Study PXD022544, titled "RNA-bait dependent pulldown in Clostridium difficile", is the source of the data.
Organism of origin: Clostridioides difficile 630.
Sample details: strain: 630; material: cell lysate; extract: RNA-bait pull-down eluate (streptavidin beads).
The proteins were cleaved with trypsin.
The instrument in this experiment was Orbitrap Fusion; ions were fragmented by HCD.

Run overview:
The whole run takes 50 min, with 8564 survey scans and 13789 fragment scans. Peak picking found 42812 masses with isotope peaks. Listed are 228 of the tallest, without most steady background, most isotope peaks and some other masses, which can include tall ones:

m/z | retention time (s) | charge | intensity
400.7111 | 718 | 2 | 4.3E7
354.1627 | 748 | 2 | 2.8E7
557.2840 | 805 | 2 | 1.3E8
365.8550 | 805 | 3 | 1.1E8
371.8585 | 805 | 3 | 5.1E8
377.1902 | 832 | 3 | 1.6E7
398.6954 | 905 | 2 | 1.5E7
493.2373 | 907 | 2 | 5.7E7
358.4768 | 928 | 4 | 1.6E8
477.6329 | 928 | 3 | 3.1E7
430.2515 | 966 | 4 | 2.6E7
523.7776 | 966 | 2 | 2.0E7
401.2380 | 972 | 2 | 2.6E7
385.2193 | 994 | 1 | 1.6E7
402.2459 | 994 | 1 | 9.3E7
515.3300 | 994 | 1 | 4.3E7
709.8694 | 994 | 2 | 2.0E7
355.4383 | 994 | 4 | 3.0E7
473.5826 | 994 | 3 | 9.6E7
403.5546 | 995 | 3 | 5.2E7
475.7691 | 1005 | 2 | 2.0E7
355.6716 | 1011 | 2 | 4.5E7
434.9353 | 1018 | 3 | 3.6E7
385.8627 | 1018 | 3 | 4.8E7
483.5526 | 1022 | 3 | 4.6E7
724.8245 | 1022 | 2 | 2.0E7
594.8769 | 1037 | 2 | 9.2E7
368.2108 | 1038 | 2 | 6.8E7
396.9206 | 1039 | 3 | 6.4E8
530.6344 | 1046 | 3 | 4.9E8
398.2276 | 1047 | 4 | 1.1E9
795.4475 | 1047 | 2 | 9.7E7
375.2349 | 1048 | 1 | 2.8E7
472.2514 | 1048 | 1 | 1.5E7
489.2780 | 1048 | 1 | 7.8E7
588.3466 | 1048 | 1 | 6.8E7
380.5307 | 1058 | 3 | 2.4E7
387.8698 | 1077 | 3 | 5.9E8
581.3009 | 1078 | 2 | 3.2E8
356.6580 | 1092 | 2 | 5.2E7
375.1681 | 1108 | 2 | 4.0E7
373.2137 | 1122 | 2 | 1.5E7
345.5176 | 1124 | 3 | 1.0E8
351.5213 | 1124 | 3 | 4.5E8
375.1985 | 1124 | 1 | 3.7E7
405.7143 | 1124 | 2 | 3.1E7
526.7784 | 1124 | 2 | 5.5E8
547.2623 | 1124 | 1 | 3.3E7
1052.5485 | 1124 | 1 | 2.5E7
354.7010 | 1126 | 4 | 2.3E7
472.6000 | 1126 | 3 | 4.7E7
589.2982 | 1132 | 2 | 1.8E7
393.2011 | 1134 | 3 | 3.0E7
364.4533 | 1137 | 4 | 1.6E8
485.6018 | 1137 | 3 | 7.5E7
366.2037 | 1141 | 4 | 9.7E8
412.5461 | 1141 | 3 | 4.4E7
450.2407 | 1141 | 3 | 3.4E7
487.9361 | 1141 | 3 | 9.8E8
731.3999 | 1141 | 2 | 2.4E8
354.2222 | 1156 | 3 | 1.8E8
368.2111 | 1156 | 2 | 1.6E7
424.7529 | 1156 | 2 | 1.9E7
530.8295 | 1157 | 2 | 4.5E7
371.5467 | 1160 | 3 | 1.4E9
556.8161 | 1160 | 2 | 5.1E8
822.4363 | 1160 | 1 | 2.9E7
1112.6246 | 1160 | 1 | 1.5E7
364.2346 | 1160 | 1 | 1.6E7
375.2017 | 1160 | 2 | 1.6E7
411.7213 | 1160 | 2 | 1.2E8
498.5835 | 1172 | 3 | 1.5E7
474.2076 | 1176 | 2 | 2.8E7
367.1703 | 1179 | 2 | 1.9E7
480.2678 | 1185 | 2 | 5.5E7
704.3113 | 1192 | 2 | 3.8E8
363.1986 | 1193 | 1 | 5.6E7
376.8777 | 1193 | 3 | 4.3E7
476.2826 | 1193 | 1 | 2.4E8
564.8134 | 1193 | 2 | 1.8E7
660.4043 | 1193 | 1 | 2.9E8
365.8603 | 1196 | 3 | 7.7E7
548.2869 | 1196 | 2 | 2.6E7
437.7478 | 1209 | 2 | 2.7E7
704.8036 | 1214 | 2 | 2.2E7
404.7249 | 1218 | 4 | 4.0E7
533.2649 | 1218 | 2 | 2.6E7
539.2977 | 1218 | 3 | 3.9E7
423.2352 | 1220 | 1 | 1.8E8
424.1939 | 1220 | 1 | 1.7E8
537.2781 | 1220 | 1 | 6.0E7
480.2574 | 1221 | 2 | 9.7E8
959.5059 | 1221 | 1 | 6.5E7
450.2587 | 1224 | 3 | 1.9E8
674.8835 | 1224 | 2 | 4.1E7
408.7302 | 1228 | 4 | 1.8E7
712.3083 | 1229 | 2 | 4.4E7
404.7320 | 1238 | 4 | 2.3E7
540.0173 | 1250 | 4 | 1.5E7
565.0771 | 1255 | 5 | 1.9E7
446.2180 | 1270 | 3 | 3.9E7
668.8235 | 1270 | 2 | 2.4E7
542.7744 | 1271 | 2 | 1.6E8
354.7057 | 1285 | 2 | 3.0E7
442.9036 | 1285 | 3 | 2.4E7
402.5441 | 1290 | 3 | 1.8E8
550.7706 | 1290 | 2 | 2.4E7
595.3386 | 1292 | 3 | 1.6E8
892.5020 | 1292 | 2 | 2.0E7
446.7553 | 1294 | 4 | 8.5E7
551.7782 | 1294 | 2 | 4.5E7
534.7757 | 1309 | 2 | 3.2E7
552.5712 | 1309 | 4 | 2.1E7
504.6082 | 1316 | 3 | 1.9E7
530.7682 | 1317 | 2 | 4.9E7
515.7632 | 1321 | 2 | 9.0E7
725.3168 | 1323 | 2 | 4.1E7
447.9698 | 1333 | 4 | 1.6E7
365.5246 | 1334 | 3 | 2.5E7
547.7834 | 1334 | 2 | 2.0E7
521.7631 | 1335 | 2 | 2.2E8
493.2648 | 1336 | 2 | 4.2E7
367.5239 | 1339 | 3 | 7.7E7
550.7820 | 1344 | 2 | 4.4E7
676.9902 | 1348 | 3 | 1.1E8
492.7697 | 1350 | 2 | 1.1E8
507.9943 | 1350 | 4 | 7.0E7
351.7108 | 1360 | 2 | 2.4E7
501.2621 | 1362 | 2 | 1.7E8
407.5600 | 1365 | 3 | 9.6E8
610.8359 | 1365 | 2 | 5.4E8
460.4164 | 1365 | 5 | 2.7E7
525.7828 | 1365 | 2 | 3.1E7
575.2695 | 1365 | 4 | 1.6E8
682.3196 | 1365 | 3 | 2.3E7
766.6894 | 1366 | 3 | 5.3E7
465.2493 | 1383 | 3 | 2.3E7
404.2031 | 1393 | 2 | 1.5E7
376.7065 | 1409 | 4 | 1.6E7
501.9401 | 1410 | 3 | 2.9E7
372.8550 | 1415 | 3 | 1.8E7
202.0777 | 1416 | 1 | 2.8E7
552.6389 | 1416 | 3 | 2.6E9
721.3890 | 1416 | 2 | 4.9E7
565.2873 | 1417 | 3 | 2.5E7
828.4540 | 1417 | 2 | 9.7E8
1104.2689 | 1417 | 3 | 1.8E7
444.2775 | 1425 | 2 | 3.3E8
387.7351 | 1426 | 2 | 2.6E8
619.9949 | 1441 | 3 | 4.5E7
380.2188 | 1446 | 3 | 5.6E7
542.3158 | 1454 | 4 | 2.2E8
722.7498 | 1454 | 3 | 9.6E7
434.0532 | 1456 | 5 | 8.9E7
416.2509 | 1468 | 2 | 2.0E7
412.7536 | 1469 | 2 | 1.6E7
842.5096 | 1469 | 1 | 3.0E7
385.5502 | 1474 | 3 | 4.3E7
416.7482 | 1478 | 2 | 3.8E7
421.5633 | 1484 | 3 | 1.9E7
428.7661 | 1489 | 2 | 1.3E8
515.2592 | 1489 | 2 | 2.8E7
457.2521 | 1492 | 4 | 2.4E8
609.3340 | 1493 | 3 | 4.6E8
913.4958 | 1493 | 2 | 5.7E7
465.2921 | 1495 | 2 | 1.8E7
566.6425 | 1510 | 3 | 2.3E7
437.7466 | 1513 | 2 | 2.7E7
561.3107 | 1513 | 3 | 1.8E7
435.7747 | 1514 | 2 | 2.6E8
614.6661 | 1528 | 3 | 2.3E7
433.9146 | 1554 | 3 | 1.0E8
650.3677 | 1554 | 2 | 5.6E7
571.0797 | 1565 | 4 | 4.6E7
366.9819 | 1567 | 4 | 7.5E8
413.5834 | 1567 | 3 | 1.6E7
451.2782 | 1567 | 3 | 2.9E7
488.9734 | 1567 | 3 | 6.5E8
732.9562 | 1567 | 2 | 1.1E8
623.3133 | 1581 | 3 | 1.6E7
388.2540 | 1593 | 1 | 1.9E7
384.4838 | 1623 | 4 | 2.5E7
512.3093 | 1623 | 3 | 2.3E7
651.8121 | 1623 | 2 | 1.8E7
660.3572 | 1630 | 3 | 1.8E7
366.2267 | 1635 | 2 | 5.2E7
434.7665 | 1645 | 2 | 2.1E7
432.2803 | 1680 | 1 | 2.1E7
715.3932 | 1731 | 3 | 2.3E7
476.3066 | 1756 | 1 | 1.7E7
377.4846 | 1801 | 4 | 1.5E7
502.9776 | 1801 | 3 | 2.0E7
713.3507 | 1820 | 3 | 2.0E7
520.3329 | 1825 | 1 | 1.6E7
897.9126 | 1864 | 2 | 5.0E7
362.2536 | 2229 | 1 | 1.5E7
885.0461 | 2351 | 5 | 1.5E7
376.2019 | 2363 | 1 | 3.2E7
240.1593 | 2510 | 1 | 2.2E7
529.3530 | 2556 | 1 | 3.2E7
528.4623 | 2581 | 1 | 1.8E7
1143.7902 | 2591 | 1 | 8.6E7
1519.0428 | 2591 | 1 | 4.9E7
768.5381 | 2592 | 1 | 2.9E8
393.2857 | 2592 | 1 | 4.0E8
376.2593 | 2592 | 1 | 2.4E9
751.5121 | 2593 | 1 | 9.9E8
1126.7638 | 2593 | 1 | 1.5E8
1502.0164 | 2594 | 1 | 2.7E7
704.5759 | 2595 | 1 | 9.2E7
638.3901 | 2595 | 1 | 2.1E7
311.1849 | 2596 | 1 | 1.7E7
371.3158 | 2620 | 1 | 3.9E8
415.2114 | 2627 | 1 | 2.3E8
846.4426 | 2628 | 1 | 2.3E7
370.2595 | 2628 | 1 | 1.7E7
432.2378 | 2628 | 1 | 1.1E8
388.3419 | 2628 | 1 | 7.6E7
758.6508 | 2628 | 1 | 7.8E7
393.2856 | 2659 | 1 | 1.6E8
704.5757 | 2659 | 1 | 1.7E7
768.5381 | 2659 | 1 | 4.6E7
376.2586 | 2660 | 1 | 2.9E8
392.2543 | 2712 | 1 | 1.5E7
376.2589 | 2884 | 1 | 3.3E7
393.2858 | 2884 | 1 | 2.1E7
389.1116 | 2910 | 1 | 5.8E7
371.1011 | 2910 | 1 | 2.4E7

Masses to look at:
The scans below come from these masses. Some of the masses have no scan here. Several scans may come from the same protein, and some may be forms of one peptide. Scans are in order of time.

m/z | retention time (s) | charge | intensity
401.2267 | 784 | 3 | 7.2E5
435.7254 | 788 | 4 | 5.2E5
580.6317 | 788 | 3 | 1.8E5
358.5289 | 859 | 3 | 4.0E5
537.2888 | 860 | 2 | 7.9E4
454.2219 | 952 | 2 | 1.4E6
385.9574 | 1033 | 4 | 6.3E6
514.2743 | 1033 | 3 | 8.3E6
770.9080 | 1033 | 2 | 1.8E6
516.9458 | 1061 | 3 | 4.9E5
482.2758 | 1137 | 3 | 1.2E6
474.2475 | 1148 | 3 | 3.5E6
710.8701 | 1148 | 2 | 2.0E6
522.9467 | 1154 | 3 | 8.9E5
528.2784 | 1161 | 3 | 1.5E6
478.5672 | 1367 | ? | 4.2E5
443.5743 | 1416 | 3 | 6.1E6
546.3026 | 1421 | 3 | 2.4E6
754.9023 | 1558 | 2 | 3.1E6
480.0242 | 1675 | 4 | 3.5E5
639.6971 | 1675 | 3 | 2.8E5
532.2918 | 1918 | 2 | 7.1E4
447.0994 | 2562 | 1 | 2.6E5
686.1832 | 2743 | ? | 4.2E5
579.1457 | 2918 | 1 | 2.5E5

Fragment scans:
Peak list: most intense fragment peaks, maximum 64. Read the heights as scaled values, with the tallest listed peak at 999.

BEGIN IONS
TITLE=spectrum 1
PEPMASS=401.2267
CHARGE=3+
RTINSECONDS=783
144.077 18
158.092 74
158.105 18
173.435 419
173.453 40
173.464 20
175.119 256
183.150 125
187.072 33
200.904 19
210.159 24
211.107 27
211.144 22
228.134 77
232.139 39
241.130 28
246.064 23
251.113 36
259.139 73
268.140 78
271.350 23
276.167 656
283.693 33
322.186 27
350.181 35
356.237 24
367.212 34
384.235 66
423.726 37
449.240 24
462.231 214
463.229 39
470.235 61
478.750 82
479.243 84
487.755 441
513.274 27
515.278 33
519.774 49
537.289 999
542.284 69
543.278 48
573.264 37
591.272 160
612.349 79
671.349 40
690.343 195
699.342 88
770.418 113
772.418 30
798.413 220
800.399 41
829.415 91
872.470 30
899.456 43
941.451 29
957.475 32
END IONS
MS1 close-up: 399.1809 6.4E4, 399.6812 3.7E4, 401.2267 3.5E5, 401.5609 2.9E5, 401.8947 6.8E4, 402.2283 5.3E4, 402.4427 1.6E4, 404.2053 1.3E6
Fragment assignments: 175.119 y1; 276.167 y2; 462.231 y4; 591.272 y5; 690.343 y6; 423.726 y7++; 487.755 y8++; 537.289 y9++; 158.092 y1-NH3; 259.139 y2-NH3; 573.264 y5-H2O; 829.415 y7-NH3; 957.475 y8-NH3; 478.750 y8-H2O++; 479.243 y8-NH3++; 210.159 b2-H2O; 211.144 b2-NH3; 187.072 internal EG; 228.134 internal VQ; 384.235 internal VQR
Peptide: KVQRVEGETR (near certain, 99%)
Protein: Cell wall binding protein cwp2 (cwp2, Q183M5)

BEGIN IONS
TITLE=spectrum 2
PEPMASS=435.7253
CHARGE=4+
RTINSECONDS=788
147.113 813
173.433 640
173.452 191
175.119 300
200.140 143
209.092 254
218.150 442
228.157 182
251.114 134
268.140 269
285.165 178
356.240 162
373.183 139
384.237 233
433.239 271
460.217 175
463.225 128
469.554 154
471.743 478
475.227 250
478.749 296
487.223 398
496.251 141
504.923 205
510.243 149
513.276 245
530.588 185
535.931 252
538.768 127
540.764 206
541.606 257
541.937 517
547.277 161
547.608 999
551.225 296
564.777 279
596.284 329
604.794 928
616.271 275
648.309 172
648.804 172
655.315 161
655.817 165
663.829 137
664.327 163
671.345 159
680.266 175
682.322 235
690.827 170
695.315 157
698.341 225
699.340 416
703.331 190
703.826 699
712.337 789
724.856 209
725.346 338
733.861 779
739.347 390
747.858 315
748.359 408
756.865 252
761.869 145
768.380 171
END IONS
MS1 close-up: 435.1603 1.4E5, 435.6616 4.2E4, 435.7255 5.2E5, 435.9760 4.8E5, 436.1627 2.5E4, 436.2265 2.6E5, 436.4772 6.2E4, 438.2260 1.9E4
Fragment assignments: 147.113 y1; 218.150 y2; 433.239 y4; 471.743 y8++; 564.777 y10++; 756.865 y13++; 504.923 y13+++; 547.608 y14+++; 384.237 b3; 761.869 b13++; 463.225 y8-NH3++; 748.359 y13-NH3++; 200.140 a2; 356.240 a3; 510.243 internal TRHD; 513.276 internal QRVE
Peptide: VQRVEGETRHDTNAK (near certain, 99%)
Protein: Cell wall binding protein cwp2 (cwp2, Q183M5)

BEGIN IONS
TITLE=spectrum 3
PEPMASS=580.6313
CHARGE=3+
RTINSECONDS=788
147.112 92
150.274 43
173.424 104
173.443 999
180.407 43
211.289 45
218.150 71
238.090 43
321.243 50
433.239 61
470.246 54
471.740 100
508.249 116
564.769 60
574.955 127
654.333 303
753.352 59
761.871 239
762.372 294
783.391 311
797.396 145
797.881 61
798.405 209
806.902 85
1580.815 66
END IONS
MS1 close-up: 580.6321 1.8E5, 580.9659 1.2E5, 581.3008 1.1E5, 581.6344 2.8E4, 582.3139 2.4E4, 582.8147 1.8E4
Same neutral mass as scan 2, at another charge and at about the same time. The peaks in common include that scan's b13++, y1, y2, y4, y8++ and y10++.
Fragment assignments: 147.112 y1; 218.150 y2; 433.239 y4; 471.740 y8++; 564.769 y10++; 798.405 b7; 654.333 b11++; 761.871 b13++; 797.396 b14++; 753.352 b13-NH3++; 574.955 p-NH3+++; 762.372 b13++ M+1
Peptide: VQRVEGETRHDTNAK (very likely, 90%)
Protein: Cell wall binding protein cwp2 (cwp2, Q183M5)

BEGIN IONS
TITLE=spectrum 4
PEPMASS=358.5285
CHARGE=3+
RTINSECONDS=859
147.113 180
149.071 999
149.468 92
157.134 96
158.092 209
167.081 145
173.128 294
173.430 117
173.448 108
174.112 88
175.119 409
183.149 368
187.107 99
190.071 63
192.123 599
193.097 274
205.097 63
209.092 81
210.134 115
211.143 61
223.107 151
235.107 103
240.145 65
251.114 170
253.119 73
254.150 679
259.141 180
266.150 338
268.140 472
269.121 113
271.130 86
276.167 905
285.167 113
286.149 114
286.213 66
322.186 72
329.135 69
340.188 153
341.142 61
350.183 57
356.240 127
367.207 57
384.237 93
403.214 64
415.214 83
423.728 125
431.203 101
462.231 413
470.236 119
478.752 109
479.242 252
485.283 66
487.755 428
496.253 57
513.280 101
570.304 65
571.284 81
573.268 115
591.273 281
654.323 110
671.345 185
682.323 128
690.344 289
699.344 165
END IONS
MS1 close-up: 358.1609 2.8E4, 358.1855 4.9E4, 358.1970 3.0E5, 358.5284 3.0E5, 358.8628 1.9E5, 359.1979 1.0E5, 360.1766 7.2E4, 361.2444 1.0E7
Compared with scan 1, the neutral mass is about 128.09 Da lighter. Shared peaks include that scan's y1, y2, y4, y5, y6, y7++ and y8++.
Fragment assignments: 175.119 y1; 276.167 y2; 462.231 y4; 591.273 y5; 690.344 y6; 423.728 y7++; 487.755 y8++; 384.237 b3; 158.092 y1-NH3; 259.141 y2-NH3; 223.107 y4-NH3++; 573.268 y5-H2O; 415.214 y7-NH3++; 478.752 y8-H2O++; 479.242 y8-NH3++; 367.207 b3-NH3; 356.240 a3; 513.280 internal QRVE
Peptide: VQRVEGETR (near certain, 99%)
Protein: Cell wall binding protein cwp2 (cwp2, Q183M5)

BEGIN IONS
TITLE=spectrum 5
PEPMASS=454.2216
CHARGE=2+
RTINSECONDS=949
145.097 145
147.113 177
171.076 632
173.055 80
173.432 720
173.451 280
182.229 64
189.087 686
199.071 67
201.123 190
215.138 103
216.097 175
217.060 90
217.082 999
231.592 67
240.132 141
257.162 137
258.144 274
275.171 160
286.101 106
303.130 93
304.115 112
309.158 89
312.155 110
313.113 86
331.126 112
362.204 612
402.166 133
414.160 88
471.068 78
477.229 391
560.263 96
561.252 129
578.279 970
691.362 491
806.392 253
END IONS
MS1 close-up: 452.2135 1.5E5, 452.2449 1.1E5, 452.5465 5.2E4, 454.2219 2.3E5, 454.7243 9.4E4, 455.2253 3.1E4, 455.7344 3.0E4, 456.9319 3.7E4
Fragment assignments: 147.113 y1; 275.171 y2; 362.204 y3; 477.229 y4; 578.279 y5; 691.362 y6; 806.392 y7; 217.082 b2; 257.162 y2-H2O; 258.144 y2-NH3; 560.263 y5-H2O; 561.252 y5-NH3; 199.071 b2-H2O; 312.155 b3-H2O; 189.087 a2; 215.138 internal IT; 216.097 internal SQ; 286.101 internal TDS-H2O; 304.115 internal TDS; 313.113 internal DSQ-H2O; 331.126 internal DSQ
Peptide: TDITDSQK (near certain, 99%)
Protein: Cell wall binding protein cwp2 (cwp2, Q183M5)

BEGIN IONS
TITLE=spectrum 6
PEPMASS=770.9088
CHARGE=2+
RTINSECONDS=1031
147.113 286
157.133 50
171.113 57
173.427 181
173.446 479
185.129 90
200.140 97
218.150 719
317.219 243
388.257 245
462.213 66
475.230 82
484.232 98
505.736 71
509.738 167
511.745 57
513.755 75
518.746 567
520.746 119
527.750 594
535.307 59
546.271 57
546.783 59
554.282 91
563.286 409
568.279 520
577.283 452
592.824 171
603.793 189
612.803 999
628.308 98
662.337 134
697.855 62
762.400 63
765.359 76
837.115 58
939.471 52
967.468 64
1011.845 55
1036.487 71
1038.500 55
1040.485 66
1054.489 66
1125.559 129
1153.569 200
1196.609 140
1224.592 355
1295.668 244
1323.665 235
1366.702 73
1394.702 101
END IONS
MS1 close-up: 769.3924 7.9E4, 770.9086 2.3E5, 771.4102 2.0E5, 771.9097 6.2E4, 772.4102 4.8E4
Fragment assignments: 147.113 y1; 218.150 y2; 317.219 y3; 388.257 y4; 535.307 y10++; 592.824 y11++; 185.129 b2; 628.308 b6; 765.359 b7; 967.468 b9; 484.232 b9++; 1054.489 b10; 527.750 b10++; 1153.569 b11; 577.283 b11++; 1224.592 b12; 612.803 b12++; 1323.665 b13; 662.337 b13++; 1394.702 b14; 697.855 b14++; 200.140 y2-H2O; 475.230 b9-H2O++; 1036.487 b10-H2O; 518.746 b10-H2O++; 568.279 b11-H2O++; 603.793 b12-H2O++; 157.133 a2; 939.471 a9; 1125.559 a11; 1196.609 a12; 1295.668 a13; 1366.702 a14; 762.400 p-NH3++; 171.113 internal VA
Peptide: LAGDDRHTTSVAVAK (near certain, 99%)
Protein: Cell wall binding protein cwp2 (cwp2, Q183M5)

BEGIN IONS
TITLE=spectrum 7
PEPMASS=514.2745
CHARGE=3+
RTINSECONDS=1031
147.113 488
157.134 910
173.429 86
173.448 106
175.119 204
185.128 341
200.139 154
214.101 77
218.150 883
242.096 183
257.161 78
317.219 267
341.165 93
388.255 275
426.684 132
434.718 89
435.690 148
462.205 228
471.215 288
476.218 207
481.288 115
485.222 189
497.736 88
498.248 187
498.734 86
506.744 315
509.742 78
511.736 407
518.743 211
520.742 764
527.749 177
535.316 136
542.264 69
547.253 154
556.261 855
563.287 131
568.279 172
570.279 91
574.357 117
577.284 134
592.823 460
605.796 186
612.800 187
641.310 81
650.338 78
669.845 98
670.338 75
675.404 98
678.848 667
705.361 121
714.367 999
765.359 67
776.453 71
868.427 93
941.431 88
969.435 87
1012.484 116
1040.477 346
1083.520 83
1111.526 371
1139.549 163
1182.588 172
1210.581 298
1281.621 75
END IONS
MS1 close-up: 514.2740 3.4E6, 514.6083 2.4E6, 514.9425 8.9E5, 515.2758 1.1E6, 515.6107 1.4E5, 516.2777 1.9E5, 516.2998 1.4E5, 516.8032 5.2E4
Same neutral mass as scan 6, at another charge and at about the same time. Recurring here: scan 6's b10++, b11++, b12++, y1, y2, y3, y4 and y11++.
Fragment assignments: 147.113 y1; 218.150 y2; 317.219 y3; 388.255 y4; 574.357 y6; 675.404 y7; 776.453 y8; 592.823 y11++; 650.338 y12++; 678.848 y13++; 714.367 y14++; 185.128 b2; 765.359 b7; 527.749 b10++; 577.284 b11++; 612.800 b12++; 200.139 y2-H2O; 669.845 y13-H2O++; 670.338 y13-NH3++; 705.361 y14-H2O++; 518.743 b10-H2O++; 568.279 b11-H2O++; 157.134 a2
Peptide: LAGDDRHTTSVAVAK (near certain, 99%)
Protein: Cell wall binding protein cwp2 (cwp2, Q183M5)

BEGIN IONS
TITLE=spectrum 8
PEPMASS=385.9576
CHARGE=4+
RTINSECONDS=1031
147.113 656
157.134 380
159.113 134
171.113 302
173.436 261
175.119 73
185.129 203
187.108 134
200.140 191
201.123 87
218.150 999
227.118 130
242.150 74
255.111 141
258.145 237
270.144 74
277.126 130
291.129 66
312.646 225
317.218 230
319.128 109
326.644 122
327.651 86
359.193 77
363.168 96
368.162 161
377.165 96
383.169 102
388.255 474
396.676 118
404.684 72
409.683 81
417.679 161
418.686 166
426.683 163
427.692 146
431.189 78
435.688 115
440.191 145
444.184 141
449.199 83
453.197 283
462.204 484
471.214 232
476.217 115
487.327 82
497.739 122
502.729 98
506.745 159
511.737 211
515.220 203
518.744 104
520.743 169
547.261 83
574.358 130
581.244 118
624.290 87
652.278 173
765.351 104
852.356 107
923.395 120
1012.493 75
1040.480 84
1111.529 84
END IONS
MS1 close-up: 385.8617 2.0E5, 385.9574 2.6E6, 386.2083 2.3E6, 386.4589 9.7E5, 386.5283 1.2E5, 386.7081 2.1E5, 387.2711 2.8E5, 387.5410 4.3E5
Same neutral mass as scan 7, at another charge and at about the same time. The peaks in common include that scan's b2, y1, y2, y3, y4 and y6.
Fragment assignments: 147.113 y1; 218.150 y2; 317.218 y3; 159.113 y3++; 388.255 y4; 487.327 y5; 574.358 y6; 185.129 b2; 242.150 b3; 200.140 y2-H2O; 201.123 y2-NH3; 518.744 b10-H2O++; 157.134 a2; 258.145 internal SVA; 359.193 internal TSVA; 444.184 internal GDDR
Peptide: LAGDDRHTTSVAVAK (near certain, 99%)
Protein: Cell wall binding protein cwp2 (cwp2, Q183M5)

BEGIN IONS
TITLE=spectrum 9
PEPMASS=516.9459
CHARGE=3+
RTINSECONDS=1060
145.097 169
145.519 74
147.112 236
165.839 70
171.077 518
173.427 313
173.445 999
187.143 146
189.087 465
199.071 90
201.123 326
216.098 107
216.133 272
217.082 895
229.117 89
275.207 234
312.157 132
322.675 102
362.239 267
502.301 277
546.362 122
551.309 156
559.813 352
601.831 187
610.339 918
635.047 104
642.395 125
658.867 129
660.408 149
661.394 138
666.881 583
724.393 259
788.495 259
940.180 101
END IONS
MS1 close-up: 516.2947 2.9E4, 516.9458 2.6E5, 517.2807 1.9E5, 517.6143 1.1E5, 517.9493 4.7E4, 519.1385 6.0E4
Fragment assignments: 147.112 y1; 275.207 y2; 362.239 y3; 546.362 y5; 660.408 y6; 788.495 y7; 502.301 y9++; 559.813 y10++; 610.339 y11++; 666.881 y12++; 724.393 y13++; 217.082 b2; 642.395 y6-H2O; 551.309 y10-NH3++; 601.831 y11-NH3++; 199.071 b2-H2O; 312.157 b3-H2O; 189.087 a2; 201.123 internal LS; 216.098 internal SQ; 216.133 internal SK; 229.117 internal DI
Peptide: TDITDSQKNALSKK (near certain, 99%)
Protein: Cell wall binding protein cwp2 (cwp2, Q183M5)

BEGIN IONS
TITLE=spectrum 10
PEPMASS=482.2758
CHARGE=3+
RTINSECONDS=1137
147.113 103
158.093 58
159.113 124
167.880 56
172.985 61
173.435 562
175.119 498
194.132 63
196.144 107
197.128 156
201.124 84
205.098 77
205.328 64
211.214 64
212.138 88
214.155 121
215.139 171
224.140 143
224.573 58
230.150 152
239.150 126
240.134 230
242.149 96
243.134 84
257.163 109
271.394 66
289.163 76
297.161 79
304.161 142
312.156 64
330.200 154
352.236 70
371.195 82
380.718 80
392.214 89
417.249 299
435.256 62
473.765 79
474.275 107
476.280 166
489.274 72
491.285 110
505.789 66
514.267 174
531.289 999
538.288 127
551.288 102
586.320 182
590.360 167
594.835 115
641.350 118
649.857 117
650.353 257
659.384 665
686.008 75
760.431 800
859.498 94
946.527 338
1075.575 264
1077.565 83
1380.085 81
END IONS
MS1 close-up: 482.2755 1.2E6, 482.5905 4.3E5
Fragment assignments: 175.119 y1; 304.161 y2; 417.249 y3; 531.289 y4; 659.384 y5; 330.200 y5++; 760.431 y6; 380.718 y6++; 859.498 y7; 946.527 y8; 473.765 y8++; 1075.575 y9; 538.288 y9++; 594.835 y10++; 257.163 b2; 586.320 b5; 158.093 y1-NH3; 514.267 y4-NH3; 649.857 y11-H2O++; 650.353 y11-NH3++; 239.150 b2-H2O; 240.134 b2-NH3; 352.236 b3-H2O; 505.789 b9-H2O++; 476.280 p-H2O+++; 201.124 internal VT; 212.138 internal TK-H2O; 214.155 internal QL-CO; 215.139 internal LE-CO; 230.150 internal TK; 242.149 internal QL; 243.134 internal LE; 371.195 internal QLE
Peptide: KQLESVTKNIER (near certain, 99%)
Protein: Cell wall binding protein cwp2 (cwp2, Q183M5)

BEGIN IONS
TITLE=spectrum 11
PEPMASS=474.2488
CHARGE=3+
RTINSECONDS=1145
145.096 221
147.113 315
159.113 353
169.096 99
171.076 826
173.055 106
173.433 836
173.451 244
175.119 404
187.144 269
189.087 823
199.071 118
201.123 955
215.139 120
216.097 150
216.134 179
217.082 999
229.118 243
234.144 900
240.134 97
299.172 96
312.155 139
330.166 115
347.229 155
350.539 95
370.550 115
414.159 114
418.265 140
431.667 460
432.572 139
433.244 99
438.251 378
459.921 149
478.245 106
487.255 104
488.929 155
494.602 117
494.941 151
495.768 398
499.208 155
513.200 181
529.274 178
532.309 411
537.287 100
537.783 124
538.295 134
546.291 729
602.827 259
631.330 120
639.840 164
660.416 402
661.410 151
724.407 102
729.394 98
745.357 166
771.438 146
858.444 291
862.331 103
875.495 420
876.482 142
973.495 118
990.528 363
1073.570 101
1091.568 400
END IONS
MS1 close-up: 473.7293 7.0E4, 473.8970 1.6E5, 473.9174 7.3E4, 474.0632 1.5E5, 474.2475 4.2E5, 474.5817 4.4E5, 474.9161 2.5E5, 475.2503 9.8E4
Compared with scan 9, the neutral mass is about 128.09 Da lighter. Shared peaks include scan 9's b2 and y1. Shifted by that mass, divided by the ion's charge: scan 9's y3 to 234.144 (y2 here), y5 to 418.265 (y4 here), y6 to 532.309 (y5 here), y9++ to 438.251 (y8++ here), y10++ to 495.768 (y9++ here).
Fragment assignments: 147.113 y1; 234.144 y2; 347.229 y3; 418.265 y4; 532.309 y5; 875.495 y8; 438.251 y8++; 990.528 y9; 495.768 y9++; 1091.568 y10; 546.291 y10++; 602.827 y11++; 217.082 b2; 330.166 b3; 216.134 y2-H2O; 201.123 y4-NH3++; 771.438 y7-NH3; 973.495 y9-NH3; 487.255 y9-NH3++; 537.287 y10-H2O++; 199.071 b2-H2O; 312.155 b3-H2O; 189.087 a2; 187.144 internal IT-CO; 215.139 internal IT; 216.097 internal SQ; 229.118 internal DI; 299.172 internal NAL
Peptide: TDITDSQKNALSK (near certain, 99%)
Protein: Cell wall binding protein cwp2 (cwp2, Q183M5)

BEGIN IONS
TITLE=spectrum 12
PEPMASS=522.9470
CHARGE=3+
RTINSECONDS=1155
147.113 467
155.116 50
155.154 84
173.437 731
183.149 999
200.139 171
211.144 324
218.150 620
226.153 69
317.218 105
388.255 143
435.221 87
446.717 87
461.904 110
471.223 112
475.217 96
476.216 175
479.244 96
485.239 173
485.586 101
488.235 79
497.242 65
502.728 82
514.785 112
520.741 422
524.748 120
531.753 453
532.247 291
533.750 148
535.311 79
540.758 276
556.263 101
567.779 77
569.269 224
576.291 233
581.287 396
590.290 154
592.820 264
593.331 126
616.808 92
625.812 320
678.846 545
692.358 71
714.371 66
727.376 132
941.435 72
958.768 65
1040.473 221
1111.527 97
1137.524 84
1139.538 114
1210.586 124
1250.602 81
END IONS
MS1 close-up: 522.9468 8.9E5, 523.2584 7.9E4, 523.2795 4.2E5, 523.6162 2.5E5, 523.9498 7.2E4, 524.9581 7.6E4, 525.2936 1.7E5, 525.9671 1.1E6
Against scan 6, the neutral mass is about 26.02 Da heavier. The peaks in common include that scan's y1, y2, y3, y4, y10++ and y11++. Shifted by that mass, divided by the ion's charge: scan 6's b2 to 211.144, b9++ to 497.242, b10++ to 540.758, b11++ to 590.290, b12 to 1250.602.
Fragment assignments: 147.113 y1; 218.150 y2; 317.218 y3; 388.255 y4; 535.311 y10++; 592.820 y11++; 678.846 y13++; 714.371 y14++; 211.144 b2; 446.717 b8++; 497.242 b9++; 540.758 b10++; 590.290 b11++; 1250.602 b12; 625.812 b12++; 200.139 y2-H2O; 488.235 b9-H2O++; 531.753 b10-H2O++; 532.247 b10-NH3++; 581.287 b11-H2O++; 616.808 b12-H2O++; 183.149 a2
Peptide: (+26)-LAGDDRHTTSVAVAK (toss-up, 55%)
Protein: Cell wall binding protein cwp2 (cwp2, Q183M5), if the peptide is right

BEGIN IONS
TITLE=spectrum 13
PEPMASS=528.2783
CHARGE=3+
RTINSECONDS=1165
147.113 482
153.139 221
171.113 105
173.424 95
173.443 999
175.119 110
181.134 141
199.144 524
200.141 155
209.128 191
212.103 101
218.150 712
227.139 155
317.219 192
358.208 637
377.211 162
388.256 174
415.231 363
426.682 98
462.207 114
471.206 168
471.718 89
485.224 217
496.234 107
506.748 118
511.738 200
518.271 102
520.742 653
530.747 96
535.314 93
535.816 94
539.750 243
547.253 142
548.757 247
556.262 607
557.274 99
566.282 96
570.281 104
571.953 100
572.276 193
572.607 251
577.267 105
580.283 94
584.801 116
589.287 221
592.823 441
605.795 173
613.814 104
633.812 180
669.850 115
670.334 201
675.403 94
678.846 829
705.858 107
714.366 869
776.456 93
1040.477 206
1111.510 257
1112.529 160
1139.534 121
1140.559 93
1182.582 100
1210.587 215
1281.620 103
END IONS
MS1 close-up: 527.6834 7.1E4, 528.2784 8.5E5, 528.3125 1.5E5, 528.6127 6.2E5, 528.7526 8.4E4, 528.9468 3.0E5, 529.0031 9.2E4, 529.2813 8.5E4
Against scan 6, the neutral mass is about 42.01 Da heavier. The peaks in common include scan 6's y1, y2, y3, y4, y10++ and y11++. Moved by the same mass, divided by the ion's charge: that scan's b2 to 227.139, b10++ to 548.757, b12++ to 633.812.
Fragment assignments: 147.113 y1; 218.150 y2; 317.219 y3; 388.256 y4; 675.403 y7; 776.456 y8; 535.314 y10++; 592.823 y11++; 678.846 y13++; 714.366 y14++; 227.139 b2; 548.757 b10++; 633.812 b12++; 200.141 y2-H2O; 669.850 y13-H2O++; 670.334 y13-NH3++; 705.858 y14-NH3++; 209.128 b2-H2O; 496.234 b9-H2O++; 539.750 b10-H2O++; 589.287 b11-H2O++; 199.144 a2; 171.113 internal VA; 535.816 y10++ M+1
Peptide: (ac)-LAGDDRHTTSVAVAK (likely, 80%)
Protein: Cell wall binding protein cwp2 (cwp2, Q183M5), if the peptide is right

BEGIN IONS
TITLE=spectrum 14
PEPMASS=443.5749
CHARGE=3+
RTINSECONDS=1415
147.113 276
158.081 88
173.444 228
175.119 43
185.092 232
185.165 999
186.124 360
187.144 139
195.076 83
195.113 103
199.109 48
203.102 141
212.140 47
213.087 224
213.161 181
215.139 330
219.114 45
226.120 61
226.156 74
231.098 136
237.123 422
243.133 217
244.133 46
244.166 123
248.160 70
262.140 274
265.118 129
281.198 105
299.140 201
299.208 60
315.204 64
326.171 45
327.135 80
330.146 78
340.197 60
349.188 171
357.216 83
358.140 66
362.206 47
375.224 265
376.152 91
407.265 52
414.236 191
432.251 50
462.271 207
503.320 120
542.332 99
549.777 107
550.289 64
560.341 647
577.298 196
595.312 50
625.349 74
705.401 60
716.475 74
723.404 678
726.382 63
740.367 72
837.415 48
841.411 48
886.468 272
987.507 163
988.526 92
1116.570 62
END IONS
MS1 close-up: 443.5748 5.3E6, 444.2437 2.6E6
Fragment assignments: 147.113 y1; 262.140 y2; 375.224 y3; 503.320 y4; 560.341 y5; 723.404 y6; 362.206 y6++; 886.468 y7; 987.507 y8; 1116.570 y9; 213.161 b2; 244.133 y2-H2O; 357.216 y3-H2O; 542.332 y5-H2O; 705.401 y6-H2O; 549.777 y9-H2O++; 185.165 a2; 186.124 internal GK; 203.102 internal ET-CO; 213.087 internal ET-H2O; 215.139 internal IE-CO; 231.098 internal ET; 237.123 internal TY-CO; 243.133 internal IE; 265.118 internal TY; 299.140 internal YY-CO; 299.208 internal GKL; 327.135 internal YY; 349.188 internal YGK; 414.236 internal GKLD; 462.271 internal YGKL
Peptide: VIETYYGKLDK (near certain, 99%)
Protein: Cell wall binding protein cwp2 (cwp2, Q183M5)

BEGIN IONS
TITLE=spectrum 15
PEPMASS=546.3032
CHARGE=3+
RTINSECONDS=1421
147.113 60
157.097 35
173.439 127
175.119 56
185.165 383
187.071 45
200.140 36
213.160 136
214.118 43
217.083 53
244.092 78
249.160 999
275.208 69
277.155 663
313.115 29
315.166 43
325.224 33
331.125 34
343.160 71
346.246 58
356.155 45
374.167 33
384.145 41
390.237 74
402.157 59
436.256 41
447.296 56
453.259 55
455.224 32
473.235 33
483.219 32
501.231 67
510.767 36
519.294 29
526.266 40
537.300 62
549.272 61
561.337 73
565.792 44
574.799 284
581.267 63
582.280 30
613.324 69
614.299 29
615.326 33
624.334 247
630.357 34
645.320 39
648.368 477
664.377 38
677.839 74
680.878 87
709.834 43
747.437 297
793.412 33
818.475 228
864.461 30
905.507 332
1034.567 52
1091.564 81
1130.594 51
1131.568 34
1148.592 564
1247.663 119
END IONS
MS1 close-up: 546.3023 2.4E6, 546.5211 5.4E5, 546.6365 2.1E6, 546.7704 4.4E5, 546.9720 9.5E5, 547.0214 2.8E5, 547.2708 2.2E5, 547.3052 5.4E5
Fragment assignments: 147.113 y1; 275.208 y2; 346.246 y3; 447.296 y4; 561.337 y5; 648.368 y6; 747.437 y7; 818.475 y8; 905.507 y9; 453.259 y9++; 1091.564 y11; 1148.592 y12; 574.799 y12++; 1247.663 y13; 624.334 y13++; 680.878 y14++; 277.155 b2; 390.237 b3; 630.357 y6-H2O; 1130.594 y12-H2O; 1131.568 y12-NH3; 565.792 y12-H2O++; 615.326 y13-H2O++; 249.160 a2; 157.097 internal VG; 185.165 internal IV-CO; 187.071 internal GE; 200.140 internal AK; 213.160 internal IV; 214.118 internal VGG; 217.083 internal ES; 244.092 internal GGE; 331.125 internal GGES; 343.160 internal VGGE; 374.167 internal SNTA
Peptide: IYIVGGESAVSNTAKK (near certain, 99%)
Protein: Cell wall binding protein cwp2 (cwp2, Q183M5)

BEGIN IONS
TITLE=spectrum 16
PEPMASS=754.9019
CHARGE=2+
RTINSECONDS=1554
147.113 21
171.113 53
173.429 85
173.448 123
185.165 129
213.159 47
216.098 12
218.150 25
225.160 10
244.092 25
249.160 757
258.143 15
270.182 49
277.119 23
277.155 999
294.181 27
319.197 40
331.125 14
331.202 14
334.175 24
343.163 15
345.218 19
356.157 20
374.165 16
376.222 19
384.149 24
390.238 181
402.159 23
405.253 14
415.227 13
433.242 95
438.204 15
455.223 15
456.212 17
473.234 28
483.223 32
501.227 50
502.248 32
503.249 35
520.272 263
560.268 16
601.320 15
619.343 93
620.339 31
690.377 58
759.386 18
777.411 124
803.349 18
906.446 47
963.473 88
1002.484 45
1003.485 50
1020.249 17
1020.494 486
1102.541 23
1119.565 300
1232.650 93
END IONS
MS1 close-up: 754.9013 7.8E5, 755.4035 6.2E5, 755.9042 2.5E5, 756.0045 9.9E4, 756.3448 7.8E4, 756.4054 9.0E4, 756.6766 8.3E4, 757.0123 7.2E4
Against scan 15, the neutral mass is about 128.10 Da lighter. Recurring here: that scan's b2, b3 and y1. Shifted by that mass: that scan's y3 to 218.150 (y2 here), y4 to 319.197 (y3 here), y5 to 433.242 (y4 here), y6 to 520.272 (y5 here), y7 to 619.343 (y6 here).
Fragment assignments: 147.113 y1; 218.150 y2; 319.197 y3; 433.242 y4; 520.272 y5; 619.343 y6; 690.377 y7; 777.411 y8; 906.446 y9; 963.473 y10; 1020.494 y11; 1119.565 y12; 1232.650 y13; 277.155 b2; 390.238 b3; 415.227 y4-H2O; 503.249 y5-NH3; 473.234 y10-H2O++; 1002.484 y11-H2O; 1102.541 y12-NH3; 249.160 a2; 171.113 internal AV; 185.165 internal IV-CO; 213.159 internal IV; 216.098 internal NT; 244.092 internal GGE; 258.143 internal SAV; 270.182 internal IVG; 331.125 internal GGES; 343.163 internal VGGE; 374.165 internal SNTA; 376.222 internal YIV; 1003.485 y11-H2O M+1
Peptide: IYIVGGESAVSNTAK (near certain, 99%)
Protein: Cell wall binding protein cwp2 (cwp2, Q183M5)

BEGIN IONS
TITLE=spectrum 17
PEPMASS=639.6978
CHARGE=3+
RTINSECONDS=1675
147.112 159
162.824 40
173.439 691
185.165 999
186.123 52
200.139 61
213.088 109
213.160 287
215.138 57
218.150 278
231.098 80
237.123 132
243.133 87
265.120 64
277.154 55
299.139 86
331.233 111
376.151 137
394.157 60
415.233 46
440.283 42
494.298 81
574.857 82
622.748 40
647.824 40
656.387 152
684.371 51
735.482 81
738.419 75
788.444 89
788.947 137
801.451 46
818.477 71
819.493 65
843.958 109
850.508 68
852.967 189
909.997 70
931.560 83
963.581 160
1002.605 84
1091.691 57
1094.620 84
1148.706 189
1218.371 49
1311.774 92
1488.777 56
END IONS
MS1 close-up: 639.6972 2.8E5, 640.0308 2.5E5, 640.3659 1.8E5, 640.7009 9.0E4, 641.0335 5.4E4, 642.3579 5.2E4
Relative to scan 14, the neutral mass is about 588.37 Da heavier. The peaks in common include that scan's b2 and y1. Shifted by that mass: scan 14's y2 to 850.508 (y7 here), y3 to 963.581 (y8 here), y4 to 1091.691 (y9 here), y5 to 1148.706 (y10 here), y6 to 1311.774 (y11 here).
Fragment assignments: 147.112 y1; 218.150 y2; 331.233 y3; 494.298 y4; 735.482 y6; 850.508 y7; 963.581 y8; 1091.691 y9; 1148.706 y10; 574.857 y10++; 1311.774 y11; 656.387 y11++; 788.444 y13++; 852.967 y14++; 213.160 b2; 200.139 y2-H2O; 843.958 y14-H2O++; 185.165 a2; 186.123 internal GK; 213.088 internal ET-H2O; 215.138 internal IE-CO; 231.098 internal ET; 237.123 internal TY-CO; 243.133 internal IE; 265.120 internal TY; 277.154 internal LY; 788.947 y13++ M+1
Peptide: VIETYYGKLDKLYIAK (near certain, 99%)
Protein: Cell wall binding protein cwp2 (cwp2, Q183M5)

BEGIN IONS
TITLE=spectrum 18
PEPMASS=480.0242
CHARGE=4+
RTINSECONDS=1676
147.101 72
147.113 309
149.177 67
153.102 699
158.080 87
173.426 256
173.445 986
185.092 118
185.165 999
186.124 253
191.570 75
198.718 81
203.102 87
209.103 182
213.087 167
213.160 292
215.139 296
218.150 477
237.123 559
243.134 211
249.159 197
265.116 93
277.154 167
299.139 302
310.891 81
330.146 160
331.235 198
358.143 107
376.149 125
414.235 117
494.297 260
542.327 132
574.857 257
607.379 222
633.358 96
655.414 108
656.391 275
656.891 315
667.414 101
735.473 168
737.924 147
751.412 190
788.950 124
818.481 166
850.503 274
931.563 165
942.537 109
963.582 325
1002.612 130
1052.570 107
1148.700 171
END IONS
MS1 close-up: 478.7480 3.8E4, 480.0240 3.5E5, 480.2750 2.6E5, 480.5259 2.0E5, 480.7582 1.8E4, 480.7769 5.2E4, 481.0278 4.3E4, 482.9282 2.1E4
Same neutral mass as scan 17, in a different charge state and at about the same time. Shared peaks include scan 17's y3, y4, y6, y7, y8, y10, y10++ and y11++.
Fragment assignments: 147.113 y1; 218.150 y2; 331.235 y3; 494.297 y4; 607.379 y5; 735.473 y6; 850.503 y7; 963.582 y8; 1148.700 y10; 574.857 y10++; 656.391 y11++; 737.924 y12++; 213.160 b2; 185.165 a2; 414.235 internal GKLD; 656.891 y11++ M+1
Peptide: VIETYYGKLDKLYIAK (near certain, 99%)
Protein: Cell wall binding protein cwp2 (cwp2, Q183M5)

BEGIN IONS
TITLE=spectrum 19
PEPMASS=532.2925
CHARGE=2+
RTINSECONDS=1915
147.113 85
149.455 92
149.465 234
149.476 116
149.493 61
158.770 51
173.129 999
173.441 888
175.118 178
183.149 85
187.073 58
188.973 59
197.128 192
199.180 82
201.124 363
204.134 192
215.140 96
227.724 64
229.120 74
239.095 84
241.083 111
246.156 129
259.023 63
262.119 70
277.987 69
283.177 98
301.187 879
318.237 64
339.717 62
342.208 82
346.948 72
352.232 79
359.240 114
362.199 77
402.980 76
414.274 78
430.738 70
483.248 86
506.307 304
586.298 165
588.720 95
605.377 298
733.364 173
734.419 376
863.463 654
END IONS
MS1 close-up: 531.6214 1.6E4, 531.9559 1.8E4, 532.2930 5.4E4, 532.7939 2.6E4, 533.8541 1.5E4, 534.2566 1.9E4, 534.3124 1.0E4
Fragment assignments: 175.118 y1; 246.156 y2; 359.240 y3; 506.307 y4; 605.377 y5; 734.419 y6; 863.463 y7; 201.124 b2; 173.129 a2; 229.120 internal EV
Peptide: SLEEVFLAR (near certain, 99%)
Protein: Formate acetyltransferase (Pyruvate formate-lyase) (pflD, Q18AX8)

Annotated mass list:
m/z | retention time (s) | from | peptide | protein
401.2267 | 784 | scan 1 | KVQRVEGETR | cwp2
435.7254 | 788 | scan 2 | VQRVEGETRHDTNAK | cwp2
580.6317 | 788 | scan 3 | VQRVEGETRHDTNAK | cwp2
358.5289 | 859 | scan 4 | VQRVEGETR | cwp2
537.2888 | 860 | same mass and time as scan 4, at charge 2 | VQRVEGETR | cwp2
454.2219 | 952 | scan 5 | TDITDSQK | cwp2
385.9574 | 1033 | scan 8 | LAGDDRHTTSVAVAK | cwp2
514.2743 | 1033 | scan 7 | LAGDDRHTTSVAVAK | cwp2
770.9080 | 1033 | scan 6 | LAGDDRHTTSVAVAK | cwp2
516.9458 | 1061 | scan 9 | TDITDSQKNALSKK | cwp2
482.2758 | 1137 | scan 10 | KQLESVTKNIER | cwp2
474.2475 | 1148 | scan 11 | TDITDSQKNALSK | cwp2
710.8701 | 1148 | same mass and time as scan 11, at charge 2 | TDITDSQKNALSK | cwp2
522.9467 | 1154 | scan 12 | (+26)-LAGDDRHTTSVAVAK (uncertain) | cwp2, if the peptide is right
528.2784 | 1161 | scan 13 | (ac)-LAGDDRHTTSVAVAK (uncertain) | cwp2, if the peptide is right
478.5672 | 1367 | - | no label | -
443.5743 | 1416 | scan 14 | VIETYYGKLDK | cwp2
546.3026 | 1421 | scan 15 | IYIVGGESAVSNTAKK | cwp2
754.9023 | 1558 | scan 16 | IYIVGGESAVSNTAK | cwp2
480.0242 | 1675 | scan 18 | VIETYYGKLDKLYIAK | cwp2
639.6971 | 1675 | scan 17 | VIETYYGKLDKLYIAK | cwp2
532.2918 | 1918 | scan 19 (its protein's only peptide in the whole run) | SLEEVFLAR | pflD (rests on one peptide)
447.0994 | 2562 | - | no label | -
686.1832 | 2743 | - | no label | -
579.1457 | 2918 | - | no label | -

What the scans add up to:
- Scans 1, 2, 3, 4, 5, 6, 7, 8, 9, 10, 11, 14, 15, 16, 17 and 18: 12 peptides of Cell wall binding protein cwp2 (cwp2, Q183M5). These scans cover residues 401-442, 521-552 and 582-595 of its 623 residues. Scans 12 and 13 may belong here too.